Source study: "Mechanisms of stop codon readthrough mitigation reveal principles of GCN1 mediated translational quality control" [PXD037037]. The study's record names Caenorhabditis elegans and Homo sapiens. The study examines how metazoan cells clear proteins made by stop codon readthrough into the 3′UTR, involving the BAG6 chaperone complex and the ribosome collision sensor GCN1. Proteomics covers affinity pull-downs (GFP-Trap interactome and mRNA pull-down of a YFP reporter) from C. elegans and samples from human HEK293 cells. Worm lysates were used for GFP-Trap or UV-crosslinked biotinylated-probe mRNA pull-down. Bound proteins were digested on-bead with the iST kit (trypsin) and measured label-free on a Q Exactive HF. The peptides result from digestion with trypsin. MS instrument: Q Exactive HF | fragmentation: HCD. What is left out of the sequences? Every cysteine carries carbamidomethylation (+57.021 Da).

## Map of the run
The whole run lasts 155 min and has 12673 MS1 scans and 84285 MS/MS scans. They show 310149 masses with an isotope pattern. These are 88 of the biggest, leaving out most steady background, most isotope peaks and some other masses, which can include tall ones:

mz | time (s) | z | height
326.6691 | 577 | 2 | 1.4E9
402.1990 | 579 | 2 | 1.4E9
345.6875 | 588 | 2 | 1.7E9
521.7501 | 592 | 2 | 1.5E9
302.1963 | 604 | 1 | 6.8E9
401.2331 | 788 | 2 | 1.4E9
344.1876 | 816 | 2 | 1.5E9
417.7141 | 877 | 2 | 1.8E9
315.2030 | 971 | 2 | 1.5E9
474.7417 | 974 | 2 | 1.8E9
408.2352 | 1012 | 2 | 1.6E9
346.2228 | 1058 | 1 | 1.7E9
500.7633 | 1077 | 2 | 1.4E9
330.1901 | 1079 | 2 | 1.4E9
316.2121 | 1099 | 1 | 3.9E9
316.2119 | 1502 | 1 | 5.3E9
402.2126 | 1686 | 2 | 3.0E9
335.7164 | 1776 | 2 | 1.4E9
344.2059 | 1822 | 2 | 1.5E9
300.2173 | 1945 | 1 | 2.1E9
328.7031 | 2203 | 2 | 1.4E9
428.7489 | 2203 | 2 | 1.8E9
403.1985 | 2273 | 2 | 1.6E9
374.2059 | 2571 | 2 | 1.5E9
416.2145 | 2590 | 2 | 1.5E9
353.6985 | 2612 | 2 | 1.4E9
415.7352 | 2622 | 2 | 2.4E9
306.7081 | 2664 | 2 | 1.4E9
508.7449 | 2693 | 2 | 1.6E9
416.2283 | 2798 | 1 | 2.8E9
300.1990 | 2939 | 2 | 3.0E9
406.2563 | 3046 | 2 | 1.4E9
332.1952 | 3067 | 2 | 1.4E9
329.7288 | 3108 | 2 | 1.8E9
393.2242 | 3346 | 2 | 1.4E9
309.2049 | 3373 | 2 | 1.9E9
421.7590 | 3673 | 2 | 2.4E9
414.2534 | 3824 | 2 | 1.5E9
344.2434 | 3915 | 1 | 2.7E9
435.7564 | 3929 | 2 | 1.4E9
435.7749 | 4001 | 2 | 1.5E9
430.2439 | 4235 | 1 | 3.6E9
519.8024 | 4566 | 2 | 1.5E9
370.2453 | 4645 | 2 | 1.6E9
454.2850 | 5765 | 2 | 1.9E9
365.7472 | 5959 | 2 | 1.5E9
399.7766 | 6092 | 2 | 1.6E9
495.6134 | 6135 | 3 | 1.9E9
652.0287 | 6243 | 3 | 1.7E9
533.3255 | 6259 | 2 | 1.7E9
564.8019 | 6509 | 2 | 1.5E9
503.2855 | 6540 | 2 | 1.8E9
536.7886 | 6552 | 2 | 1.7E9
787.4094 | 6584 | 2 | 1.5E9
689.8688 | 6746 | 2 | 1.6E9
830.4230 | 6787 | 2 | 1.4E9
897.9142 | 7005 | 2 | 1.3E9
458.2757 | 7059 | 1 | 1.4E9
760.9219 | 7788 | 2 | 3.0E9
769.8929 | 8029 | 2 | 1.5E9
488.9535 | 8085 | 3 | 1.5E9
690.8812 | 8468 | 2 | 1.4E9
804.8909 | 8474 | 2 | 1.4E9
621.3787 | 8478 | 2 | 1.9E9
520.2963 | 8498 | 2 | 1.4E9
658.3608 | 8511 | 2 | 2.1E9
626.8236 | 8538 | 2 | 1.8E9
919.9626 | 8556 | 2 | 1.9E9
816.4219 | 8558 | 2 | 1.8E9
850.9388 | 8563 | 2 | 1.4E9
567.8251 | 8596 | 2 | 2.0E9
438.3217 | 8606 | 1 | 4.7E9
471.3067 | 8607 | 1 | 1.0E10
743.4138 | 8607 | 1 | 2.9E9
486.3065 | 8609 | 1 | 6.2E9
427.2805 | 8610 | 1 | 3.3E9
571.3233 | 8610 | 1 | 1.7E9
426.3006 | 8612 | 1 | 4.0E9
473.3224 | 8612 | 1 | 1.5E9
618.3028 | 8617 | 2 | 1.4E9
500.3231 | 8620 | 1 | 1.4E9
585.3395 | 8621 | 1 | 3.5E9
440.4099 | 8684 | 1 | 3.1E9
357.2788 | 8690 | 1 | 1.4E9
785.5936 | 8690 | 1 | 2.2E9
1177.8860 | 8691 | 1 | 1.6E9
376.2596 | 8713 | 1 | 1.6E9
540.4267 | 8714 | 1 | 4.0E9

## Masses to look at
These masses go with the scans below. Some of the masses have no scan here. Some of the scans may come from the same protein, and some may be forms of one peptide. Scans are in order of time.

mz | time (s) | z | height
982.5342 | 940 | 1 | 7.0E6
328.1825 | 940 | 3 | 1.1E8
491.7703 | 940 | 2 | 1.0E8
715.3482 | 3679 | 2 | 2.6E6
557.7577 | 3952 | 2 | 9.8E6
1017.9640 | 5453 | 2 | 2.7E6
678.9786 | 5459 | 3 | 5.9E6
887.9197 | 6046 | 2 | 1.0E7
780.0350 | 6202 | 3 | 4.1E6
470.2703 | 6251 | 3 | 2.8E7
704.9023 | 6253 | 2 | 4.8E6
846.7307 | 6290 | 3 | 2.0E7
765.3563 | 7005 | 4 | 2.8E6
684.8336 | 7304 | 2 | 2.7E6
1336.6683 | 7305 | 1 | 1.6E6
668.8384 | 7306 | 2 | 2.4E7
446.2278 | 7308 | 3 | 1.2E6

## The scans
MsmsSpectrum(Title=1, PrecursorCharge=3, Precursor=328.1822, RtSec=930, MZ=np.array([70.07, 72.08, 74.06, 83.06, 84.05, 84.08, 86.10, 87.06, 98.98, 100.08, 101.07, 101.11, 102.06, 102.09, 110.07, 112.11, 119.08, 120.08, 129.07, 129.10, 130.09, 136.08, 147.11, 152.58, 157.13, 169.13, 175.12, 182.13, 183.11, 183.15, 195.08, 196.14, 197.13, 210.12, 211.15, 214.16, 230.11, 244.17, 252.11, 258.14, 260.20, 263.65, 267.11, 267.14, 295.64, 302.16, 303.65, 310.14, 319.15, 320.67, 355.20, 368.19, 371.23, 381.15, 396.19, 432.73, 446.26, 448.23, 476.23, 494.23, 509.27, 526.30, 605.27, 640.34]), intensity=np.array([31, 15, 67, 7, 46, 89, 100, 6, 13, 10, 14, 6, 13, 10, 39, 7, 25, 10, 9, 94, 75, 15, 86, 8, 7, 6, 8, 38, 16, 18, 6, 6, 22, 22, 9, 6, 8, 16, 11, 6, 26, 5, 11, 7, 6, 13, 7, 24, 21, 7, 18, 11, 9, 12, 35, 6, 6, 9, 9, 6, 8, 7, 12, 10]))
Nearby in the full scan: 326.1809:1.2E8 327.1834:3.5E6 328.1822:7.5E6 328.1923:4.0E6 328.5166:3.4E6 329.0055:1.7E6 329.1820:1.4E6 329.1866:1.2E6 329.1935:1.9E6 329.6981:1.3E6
Ions assigned: y1+ at 147.11, y1++ at 74.06, y2+ at 260.20, y4+ at 526.30, y4++ at 263.65, y5+ at 640.34, y5++ at 320.67, b2+ at 230.11, y1-H2O+ at 129.10, y1-NH3+ at 130.09, y3-H2O+ at 371.23, y4-NH3+ at 509.27, y7-NH3++ at 432.73, int NHE at 381.15, int INHE at 494.23, imm. E-H2O at 84.05, imm. K-NH3 at 84.08, imm. L/I at 86.10, imm. N at 87.06, imm. Q at 101.07, imm. K at 101.11, imm. E at 102.06, imm. H at 110.07
Putative peptide: TQINHEIK
Estimated confidence: 99%
Protein: Nematode cuticle collagen N-terminal domain-containing protein (col-133, Q9XUE9)

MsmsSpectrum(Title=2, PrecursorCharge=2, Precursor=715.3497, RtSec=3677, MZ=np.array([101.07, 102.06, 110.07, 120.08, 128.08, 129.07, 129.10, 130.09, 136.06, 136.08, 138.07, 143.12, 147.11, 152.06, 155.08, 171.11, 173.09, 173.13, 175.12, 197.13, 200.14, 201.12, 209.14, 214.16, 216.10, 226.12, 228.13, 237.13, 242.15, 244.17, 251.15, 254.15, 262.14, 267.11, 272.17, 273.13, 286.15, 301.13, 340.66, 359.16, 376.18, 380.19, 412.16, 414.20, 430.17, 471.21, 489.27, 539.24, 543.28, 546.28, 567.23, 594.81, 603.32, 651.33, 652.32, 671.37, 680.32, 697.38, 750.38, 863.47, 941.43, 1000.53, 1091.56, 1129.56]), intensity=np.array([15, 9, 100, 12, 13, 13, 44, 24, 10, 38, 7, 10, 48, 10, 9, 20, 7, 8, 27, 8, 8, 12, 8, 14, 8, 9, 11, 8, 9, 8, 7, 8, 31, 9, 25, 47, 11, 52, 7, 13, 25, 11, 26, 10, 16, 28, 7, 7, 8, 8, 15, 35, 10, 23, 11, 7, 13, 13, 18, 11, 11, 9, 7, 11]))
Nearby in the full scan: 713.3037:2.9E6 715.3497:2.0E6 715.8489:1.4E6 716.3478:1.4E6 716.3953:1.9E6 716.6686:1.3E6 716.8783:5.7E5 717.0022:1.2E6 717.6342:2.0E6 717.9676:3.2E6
Ions assigned: y1+ at 147.11, y2+ at 262.14, y3+ at 376.18, y4+ at 489.27, y5+ at 603.32, y6+ at 750.38, y7+ at 863.47, y8+ at 1000.53, y9+ at 1129.56, b2+ at 301.13, b3+ at 430.17, b4+ at 567.23, b5+ at 680.32, b5++ at 340.66, b6++ at 414.20, b7+ at 941.43, b7++ at 471.21, y1-H2O+ at 129.10, y1-NH3+ at 130.09, y3-NH3+ at 359.16, b3-H2O+ at 412.16, a2+ at 273.13, a4+ at 539.24, a5+ at 652.32, int NI-CO at 200.14, int NI at 228.13, int HL at 251.15, int EH at 267.11, int EHL at 380.19, imm. E at 102.06, imm. H at 110.07, imm. F at 120.08, imm. Y at 136.08
Putative peptide: HYEHLFNINDK
Estimated confidence: 99%
Protein: Mitochondrial import inner membrane translocase subunit tim-16 (F45G2.8, O62250)

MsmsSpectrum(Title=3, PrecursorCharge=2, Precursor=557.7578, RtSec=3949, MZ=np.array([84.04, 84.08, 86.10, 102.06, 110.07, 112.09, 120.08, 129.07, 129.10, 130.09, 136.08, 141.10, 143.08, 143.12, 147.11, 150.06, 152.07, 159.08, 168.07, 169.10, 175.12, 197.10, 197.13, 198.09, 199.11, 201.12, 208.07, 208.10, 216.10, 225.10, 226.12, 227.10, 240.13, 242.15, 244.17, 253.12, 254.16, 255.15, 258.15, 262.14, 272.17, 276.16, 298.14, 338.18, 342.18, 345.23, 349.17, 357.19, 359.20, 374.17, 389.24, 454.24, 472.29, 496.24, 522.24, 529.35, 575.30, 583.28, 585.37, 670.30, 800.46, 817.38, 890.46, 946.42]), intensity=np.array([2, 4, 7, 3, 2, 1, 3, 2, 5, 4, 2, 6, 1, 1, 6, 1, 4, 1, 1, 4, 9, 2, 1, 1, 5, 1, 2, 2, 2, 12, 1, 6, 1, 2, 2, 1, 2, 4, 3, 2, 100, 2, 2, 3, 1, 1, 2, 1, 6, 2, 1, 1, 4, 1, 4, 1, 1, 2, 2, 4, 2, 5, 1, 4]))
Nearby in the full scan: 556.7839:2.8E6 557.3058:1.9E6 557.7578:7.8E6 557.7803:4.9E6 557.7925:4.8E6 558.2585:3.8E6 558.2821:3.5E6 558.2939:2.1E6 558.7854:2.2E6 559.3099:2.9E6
Ions assigned: y1+ at 147.11, y2+ at 262.14, y3+ at 349.17, y4+ at 496.24, y5+ at 583.28, y6+ at 670.30, y7+ at 817.38, y8+ at 946.42, y9++ at 522.24, b2+ at 169.10, b3+ at 298.14, y1-H2O+ at 129.10, y1-NH3+ at 130.09, a2+ at 141.10, imm. E-H2O at 84.04, imm. K-NH3 at 84.08, imm. E at 102.06, imm. F at 120.08
Putative peptide: APEFSSFSDK
Estimated confidence: 99%
Protein: Innexin-14 (inx-14, O62136)

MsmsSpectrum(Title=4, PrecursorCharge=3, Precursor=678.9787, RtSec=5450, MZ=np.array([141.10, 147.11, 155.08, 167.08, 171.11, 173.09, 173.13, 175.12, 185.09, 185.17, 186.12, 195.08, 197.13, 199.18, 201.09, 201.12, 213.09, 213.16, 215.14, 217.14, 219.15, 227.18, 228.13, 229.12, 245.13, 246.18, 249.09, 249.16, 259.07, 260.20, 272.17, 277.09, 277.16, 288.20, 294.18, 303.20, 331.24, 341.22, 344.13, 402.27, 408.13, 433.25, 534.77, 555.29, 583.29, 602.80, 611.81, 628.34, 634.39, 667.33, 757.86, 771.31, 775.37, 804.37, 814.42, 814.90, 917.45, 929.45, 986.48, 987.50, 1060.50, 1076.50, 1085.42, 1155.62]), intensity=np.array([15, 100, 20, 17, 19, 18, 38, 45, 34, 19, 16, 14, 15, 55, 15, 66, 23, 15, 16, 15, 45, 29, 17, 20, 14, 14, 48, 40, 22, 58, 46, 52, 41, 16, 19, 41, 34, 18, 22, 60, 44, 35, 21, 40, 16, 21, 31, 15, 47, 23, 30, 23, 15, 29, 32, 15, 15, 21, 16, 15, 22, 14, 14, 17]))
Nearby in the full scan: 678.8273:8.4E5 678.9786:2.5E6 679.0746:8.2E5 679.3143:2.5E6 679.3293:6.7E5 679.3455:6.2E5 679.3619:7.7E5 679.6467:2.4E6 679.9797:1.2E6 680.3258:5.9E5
Ions assigned: y1+ at 147.11, y2+ at 260.20, y3+ at 331.24, y10++ at 534.77, y11++ at 583.29, y12++ at 611.81, y14++ at 757.86, b2+ at 277.09, b3+ at 408.13, y12-H2O++ at 602.80, y13-H2O++ at 667.33, b2-CH4SO+ at 213.09, b2-H2O+ at 259.07, b3-CH4SO+ at 344.13, a2+ at 249.09
Putative peptide: M(+15.99)EMLYEGPHDDEAAVAIK
Estimated confidence: 95%
Protein: Elongation factor 2 (eef-2, P29691)

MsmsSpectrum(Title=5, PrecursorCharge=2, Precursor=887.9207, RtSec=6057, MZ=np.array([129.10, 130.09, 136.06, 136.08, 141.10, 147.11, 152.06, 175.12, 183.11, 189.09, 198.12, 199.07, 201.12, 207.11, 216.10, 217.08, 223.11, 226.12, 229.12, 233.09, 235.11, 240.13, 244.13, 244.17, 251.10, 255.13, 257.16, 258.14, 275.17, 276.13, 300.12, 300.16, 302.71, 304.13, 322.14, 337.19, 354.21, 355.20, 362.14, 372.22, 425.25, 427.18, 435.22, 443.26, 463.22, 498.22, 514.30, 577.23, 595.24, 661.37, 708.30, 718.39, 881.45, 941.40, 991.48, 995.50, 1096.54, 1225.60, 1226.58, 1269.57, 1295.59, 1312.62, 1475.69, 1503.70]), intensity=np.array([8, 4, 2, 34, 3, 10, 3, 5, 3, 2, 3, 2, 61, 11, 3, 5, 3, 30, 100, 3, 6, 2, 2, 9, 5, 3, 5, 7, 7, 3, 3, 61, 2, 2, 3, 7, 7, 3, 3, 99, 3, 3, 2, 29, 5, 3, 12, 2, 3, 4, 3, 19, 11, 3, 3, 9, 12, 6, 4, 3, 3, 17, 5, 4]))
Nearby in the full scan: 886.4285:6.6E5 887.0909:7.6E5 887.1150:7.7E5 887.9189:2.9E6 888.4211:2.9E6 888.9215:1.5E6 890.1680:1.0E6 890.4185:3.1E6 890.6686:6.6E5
Ions assigned: y1+ at 147.11, y2+ at 275.17, y3+ at 372.22, y4+ at 443.26, y5+ at 514.30, y6+ at 661.37, y7+ at 718.39, y8+ at 881.45, y9+ at 995.50, y10+ at 1096.54, y11+ at 1225.60, y12+ at 1312.62, y13+ at 1475.69, b2+ at 229.12, b3+ at 300.16, b4+ at 463.22, y1-H2O+ at 129.10, y1-NH3+ at 130.09, y2-H2O+ at 257.16, y2-NH3+ at 258.14, y3-H2O+ at 354.21, y3-NH3+ at 355.20, y4-H2O+ at 425.25, y12-NH3+ at 1295.59, a2+ at 201.12, a4+ at 435.22, int SE-CO at 189.09, int PQ-CO at 198.12, int SE-H2O at 199.07, int AY-CO at 207.11, int TN at 216.10, int SE at 217.08, int YS-CO at 223.11, int PQ at 226.12, int YS-H2O at 233.09, int AY at 235.11, int AAP at 240.13, int YS at 251.10, int GFA at 276.13, int AYS-H2O at 304.13, int AYS at 322.14, imm. Y at 136.08
Putative peptide: DLAYSETNYGFAAPQK
Estimated confidence: 99%
Protein: Innexin-14 (inx-14, O62136)

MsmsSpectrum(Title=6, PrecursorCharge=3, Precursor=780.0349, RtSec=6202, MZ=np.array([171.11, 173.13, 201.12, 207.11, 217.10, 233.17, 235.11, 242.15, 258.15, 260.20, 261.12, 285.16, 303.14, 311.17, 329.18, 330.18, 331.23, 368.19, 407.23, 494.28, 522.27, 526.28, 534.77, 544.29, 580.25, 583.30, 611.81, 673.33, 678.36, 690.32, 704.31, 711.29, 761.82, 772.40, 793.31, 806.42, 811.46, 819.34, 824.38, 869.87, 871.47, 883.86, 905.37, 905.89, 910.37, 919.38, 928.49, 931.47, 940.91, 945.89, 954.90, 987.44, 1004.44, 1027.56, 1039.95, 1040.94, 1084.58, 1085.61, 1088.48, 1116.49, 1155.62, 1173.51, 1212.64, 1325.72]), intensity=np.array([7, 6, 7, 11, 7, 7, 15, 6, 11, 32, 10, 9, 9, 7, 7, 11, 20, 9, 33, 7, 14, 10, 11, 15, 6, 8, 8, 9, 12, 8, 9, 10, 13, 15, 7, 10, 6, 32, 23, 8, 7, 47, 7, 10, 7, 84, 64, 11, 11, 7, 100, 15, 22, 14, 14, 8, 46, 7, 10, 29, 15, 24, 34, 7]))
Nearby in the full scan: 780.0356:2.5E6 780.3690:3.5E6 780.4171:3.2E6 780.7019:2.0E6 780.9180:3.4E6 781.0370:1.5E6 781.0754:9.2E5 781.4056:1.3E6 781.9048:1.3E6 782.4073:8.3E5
Against scan 4, the neutral mass is about 303.17 Da heavier. Shared peaks include scan 4's y2+, y3+, y10++, y11++ and y12++. Shifted by that mass: scan 4's b2+ to 580.25 (b4+ here), b3+ to 711.29 (b5+ here).
Ions assigned: y2+ at 260.20, y3+ at 331.23, y9+ at 931.47, y10++ at 534.77, y11++ at 583.30, y12++ at 611.81, b4+ at 580.25, b5+ at 711.29, b6+ at 824.38, b7+ at 987.44, b8+ at 1116.49, b9+ at 1173.51, b11++ at 704.31, b12++ at 761.82, b13++ at 819.34, b14++ at 883.86, b15++ at 919.38, b16++ at 954.90, b17++ at 1004.44, b18++ at 1039.95, b2-NH3+ at 303.14, b15-H2O++ at 910.37, b16-H2O++ at 945.89, int AV at 171.11, int AAV at 242.15
Putative peptide: YRMEMLYEGPHDDEAAVAIK
Estimated confidence: 99%
Protein: Elongation factor 2 (eef-2, P29691)

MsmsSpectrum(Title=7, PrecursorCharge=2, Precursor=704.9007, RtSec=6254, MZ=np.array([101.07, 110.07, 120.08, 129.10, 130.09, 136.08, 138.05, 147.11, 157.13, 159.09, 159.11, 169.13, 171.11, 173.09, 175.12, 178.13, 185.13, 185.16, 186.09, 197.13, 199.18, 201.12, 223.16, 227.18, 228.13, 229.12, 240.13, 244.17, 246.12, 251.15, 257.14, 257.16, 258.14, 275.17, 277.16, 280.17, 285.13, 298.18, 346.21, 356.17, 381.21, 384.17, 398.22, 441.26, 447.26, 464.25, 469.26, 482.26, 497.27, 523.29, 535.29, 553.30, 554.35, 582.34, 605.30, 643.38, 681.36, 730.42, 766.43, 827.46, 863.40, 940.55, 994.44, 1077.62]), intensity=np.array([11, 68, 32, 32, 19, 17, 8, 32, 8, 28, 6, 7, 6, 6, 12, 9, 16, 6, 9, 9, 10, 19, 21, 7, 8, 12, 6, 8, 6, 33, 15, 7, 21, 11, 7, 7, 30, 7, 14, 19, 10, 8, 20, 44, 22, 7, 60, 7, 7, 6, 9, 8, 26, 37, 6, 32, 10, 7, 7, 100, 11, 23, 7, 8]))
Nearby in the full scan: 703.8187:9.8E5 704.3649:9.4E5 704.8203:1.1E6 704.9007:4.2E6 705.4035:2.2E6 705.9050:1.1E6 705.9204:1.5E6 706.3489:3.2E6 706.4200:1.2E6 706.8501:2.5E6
Ions assigned: y1+ at 147.11, y2+ at 275.17, y3+ at 346.21, y4+ at 447.26, y6+ at 643.38, y7+ at 730.42, y8+ at 827.46, y9+ at 940.55, y10+ at 1077.62, b2+ at 185.13, b4+ at 469.26, b5+ at 582.34, b7+ at 766.43, y1-H2O+ at 129.10, y1-NH3+ at 130.09, y2-H2O+ at 257.16, y2-NH3+ at 258.14, b10-H2O++ at 523.29, a2+ at 157.13, a4+ at 441.26, a5+ at 554.35, int PV-CO at 169.13, int TA at 173.09, int PV at 197.13, int VT at 201.12, int HL-CO at 223.16, int HL at 251.15, int LPS-H2O at 280.17, int FH at 285.13, int LPS at 298.18, int AFH at 356.17, int PSPV at 381.21, int FHL at 398.22, int PSPVT at 482.26, int PSPVTA at 553.30, imm. Q at 101.07, imm. H at 110.07, imm. F at 120.08
Putative peptide: IAFHLPSPVTAQK
Estimated confidence: 99%
Protein: Elongation factor 2 (eef-2, P29691)

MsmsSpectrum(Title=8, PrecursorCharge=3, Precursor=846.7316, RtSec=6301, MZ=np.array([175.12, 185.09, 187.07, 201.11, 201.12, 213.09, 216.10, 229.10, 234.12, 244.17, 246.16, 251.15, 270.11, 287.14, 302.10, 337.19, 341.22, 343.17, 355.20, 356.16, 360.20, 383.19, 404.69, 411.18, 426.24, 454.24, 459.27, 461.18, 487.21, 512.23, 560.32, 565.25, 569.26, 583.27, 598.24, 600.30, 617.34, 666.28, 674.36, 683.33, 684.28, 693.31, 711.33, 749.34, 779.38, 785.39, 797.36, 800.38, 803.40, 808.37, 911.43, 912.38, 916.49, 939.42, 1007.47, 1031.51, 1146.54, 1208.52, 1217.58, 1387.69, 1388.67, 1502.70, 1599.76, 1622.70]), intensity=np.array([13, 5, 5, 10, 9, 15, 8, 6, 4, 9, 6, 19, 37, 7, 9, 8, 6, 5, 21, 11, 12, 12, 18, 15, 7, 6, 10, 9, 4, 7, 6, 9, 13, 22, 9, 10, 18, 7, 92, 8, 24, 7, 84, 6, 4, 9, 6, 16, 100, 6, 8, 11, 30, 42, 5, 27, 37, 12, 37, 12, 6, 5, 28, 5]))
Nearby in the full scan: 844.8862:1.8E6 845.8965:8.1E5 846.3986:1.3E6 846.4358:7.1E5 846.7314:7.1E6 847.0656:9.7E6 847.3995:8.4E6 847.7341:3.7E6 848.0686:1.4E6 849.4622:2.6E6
Ions assigned: y1+ at 175.12, y2+ at 246.16, y3+ at 360.20, y4+ at 459.27, y5+ at 560.32, y6+ at 617.34, y7+ at 674.36, y8+ at 803.40, y9+ at 916.49, y10+ at 1031.51, y11+ at 1146.54, y12+ at 1217.58, y14+ at 1387.69, y15+ at 1502.70, y16+ at 1599.76, y16++ at 800.38, b2+ at 251.15, b3+ at 411.18, b4+ at 512.23, b5+ at 583.27, b6+ at 711.33, b6++ at 356.16, b7+ at 808.37, b7++ at 404.69, b8+ at 939.42, b11+ at 1208.52, b15+ at 1622.70, y3-NH3+ at 343.17, y8-H2O+ at 785.39, b5-H2O+ at 565.25, b6-H2O+ at 693.31, a6+ at 683.33, a8+ at 911.43, int PD-CO at 185.09, int AD at 187.07, int PM-CO at 201.11, int TV at 201.12, int PD at 213.09, int GGT at 216.10, int PM at 229.10, int PDG at 270.11, int ADD at 302.10, int PDGL at 383.19, int CTAQ at 461.18, int PDGLAD at 569.26
Putative peptide: LHCTAQPMPDGLADDIEGGTVNAR
Estimated confidence: 99%
Protein: Elongation factor 2 (eef-2, P29691)

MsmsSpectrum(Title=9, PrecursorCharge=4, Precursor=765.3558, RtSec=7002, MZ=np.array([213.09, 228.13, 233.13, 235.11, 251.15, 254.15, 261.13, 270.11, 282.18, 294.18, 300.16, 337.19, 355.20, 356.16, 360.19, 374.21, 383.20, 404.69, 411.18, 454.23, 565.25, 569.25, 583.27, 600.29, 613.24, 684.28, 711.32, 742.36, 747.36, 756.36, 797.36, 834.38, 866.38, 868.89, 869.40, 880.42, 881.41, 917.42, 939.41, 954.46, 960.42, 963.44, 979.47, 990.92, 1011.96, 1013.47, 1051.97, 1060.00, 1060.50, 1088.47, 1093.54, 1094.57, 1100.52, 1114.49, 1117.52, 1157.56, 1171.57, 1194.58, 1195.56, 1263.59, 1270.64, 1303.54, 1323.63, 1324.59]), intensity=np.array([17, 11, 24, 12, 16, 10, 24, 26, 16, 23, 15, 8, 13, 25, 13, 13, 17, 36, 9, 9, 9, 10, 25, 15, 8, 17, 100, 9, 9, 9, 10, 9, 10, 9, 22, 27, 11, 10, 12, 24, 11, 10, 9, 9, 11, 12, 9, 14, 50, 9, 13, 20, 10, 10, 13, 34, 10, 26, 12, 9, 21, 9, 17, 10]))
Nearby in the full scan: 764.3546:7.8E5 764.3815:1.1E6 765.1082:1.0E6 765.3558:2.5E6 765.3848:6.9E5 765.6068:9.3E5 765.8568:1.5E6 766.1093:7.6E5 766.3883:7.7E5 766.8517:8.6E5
Against scan 8, the neutral mass is about 520.22 Da heavier. Shared peaks include that scan's b2+, b3+, b5+, b6+, b6++, b7++ and b8+. Moved by the same mass, divided by the ion's charge: that scan's y3+ to 880.42 (y7+ here), y4+ to 979.47 (y8+ here), y7+ to 1194.58 (y11+ here), y8+ to 1323.63 (y12+ here), y16++ to 1060.50 (y20++ here).
Ions assigned: y2+ at 294.18, y6++ at 383.20, y7+ at 880.42, y8+ at 979.47, y11+ at 1194.58, y12+ at 1323.63, y16++ at 869.40, y18++ at 954.46, y19++ at 1011.96, y20++ at 1060.50, y25++ at 1324.59, b2+ at 251.15, b3+ at 411.18, b5+ at 583.27, b6+ at 711.32, b6++ at 356.16, b7++ at 404.69, b8+ at 939.41, y6-H2O+ at 747.36, y17-NH3++ at 917.42, y20-NH3++ at 1051.97, b5-H2O+ at 565.25, int PD at 213.09, int PDG at 270.11, int LAD at 300.16, int PDGLA at 454.23
Putative peptide: LHCTAQPMPDGLADDIEGGTVN(+0.98)ARDEFK
Estimated confidence: 95%
Protein: Elongation factor 2 (eef-2, P29691)

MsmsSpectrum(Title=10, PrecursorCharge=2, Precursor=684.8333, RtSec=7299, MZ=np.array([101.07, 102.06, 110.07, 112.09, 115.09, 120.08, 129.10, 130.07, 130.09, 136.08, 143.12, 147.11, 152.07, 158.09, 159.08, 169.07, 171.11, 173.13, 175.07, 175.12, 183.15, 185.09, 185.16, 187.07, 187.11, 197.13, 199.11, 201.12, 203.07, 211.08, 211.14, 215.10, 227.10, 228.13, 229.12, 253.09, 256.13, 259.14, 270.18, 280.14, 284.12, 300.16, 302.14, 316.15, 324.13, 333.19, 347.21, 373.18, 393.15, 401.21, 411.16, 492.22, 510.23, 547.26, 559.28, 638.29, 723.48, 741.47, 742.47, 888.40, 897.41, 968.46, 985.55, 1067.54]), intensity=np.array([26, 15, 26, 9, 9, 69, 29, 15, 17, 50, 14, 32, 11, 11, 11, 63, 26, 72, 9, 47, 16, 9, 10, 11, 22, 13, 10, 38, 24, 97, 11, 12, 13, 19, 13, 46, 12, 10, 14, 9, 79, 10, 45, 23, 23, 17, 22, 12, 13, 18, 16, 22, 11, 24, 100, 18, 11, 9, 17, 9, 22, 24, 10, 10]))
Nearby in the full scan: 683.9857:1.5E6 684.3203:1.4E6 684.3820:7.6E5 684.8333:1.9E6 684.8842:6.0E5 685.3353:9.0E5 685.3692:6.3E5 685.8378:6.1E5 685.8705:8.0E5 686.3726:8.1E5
Ions assigned: y1+ at 175.12, y3+ at 347.21, y7+ at 897.41, y8+ at 968.46, y9+ at 1067.54, b2+ at 203.07, b3+ at 302.14, b4+ at 401.21, y1-NH3+ at 158.09, y2-NH3+ at 259.14, y4-H2O+ at 547.26, b3-H2O+ at 284.12, a2+ at 175.07, int VAG at 228.13, int VVA at 270.18, imm. Q at 101.07, imm. R-NH3 at 112.09, imm. F at 120.08
Putative peptide: DSVVAGFQW(+31.99)ATR
Estimated confidence: 85%
Protein: Elongation factor 2 (eef-2, P29691)

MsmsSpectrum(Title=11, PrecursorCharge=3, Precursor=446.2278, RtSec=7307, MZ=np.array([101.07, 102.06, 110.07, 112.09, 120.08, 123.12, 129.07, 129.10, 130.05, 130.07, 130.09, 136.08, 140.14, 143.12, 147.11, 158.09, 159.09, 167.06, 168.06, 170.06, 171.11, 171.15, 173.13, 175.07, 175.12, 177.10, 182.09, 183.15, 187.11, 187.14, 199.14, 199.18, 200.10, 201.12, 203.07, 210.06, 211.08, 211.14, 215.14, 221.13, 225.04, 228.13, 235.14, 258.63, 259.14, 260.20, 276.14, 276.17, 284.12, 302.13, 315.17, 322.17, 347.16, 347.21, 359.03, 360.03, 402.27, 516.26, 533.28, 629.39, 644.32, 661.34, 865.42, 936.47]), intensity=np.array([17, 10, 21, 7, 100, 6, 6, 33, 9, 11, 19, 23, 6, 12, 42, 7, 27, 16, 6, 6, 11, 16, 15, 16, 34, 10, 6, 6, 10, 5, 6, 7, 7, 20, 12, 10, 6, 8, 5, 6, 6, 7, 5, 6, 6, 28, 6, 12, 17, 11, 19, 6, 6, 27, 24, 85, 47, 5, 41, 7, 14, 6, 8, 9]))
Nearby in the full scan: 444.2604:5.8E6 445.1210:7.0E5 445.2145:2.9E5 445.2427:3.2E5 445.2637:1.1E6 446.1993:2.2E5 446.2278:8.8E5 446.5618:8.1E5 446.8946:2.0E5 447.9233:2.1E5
Against scan 10, this peptide measures about 31.99 Da lighter. Shared peaks include that scan's b2+, b3+, y1+ and y3+. Moved by the same mass: that scan's y7+ to 865.42, y8+ to 936.47.
Ions assigned: y1+ at 175.12, y2+ at 276.17, y3+ at 347.21, y4+ at 533.28, y5+ at 661.34, y7+ at 865.42, y8+ at 936.47, b2+ at 203.07, b3+ at 302.13, y1-NH3+ at 158.09, y2-NH3+ at 259.14, y4-NH3+ at 516.26, y4-NH3++ at 258.63, y5-NH3+ at 644.32, y5-H2O++ at 322.17, b3-H2O+ at 284.12, a2+ at 175.07, int VAG at 228.13, int AGF at 276.14, imm. Q at 101.07, imm. R-NH3 at 112.09, imm. F at 120.08, imm. W at 159.09
Putative peptide: DSVVAGFQWATR
Estimated confidence: 99%
Protein: Elongation factor 2 (eef-2, P29691)

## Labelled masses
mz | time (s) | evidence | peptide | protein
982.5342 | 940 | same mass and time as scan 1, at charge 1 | TQINHEIK | col-133
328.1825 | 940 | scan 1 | TQINHEIK | col-133
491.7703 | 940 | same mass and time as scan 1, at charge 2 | TQINHEIK | col-133
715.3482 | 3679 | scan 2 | HYEHLFNINDK | F45G2.8
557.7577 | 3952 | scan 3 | APEFSSFSDK | inx-14
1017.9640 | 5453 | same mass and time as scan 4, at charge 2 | M(+15.99)EMLYEGPHDDEAAVAIK | eef-2
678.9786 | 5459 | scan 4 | M(+15.99)EMLYEGPHDDEAAVAIK | eef-2
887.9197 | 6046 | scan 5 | DLAYSETNYGFAAPQK | inx-14
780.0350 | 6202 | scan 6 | YRMEMLYEGPHDDEAAVAIK | eef-2
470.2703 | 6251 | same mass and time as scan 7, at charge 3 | IAFHLPSPVTAQK | eef-2
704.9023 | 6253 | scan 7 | IAFHLPSPVTAQK | eef-2
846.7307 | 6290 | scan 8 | LHCTAQPMPDGLADDIEGGTVNAR | eef-2
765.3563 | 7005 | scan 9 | LHCTAQPMPDGLADDIEGGTVN(+0.98)ARDEFK | eef-2
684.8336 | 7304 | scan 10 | DSVVAGFQW(+31.99)ATR | eef-2
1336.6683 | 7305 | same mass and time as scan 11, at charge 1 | DSVVAGFQWATR | eef-2
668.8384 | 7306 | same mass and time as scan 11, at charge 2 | DSVVAGFQWATR | eef-2
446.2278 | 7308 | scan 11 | DSVVAGFQWATR | eef-2

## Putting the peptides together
- Scans 3 and 5: 2 peptides of Innexin-14 (inx-14, O62136). These scans cover residues 239-248 and 418-433 of its 434 residues.
- Scans 4, 6, 7, 8, 9, 10 and 11: 6 peptides of Elongation factor 2 (eef-2, P29691). These scans cover residues 348-380, 596-623 and 671-682 of its 852 residues.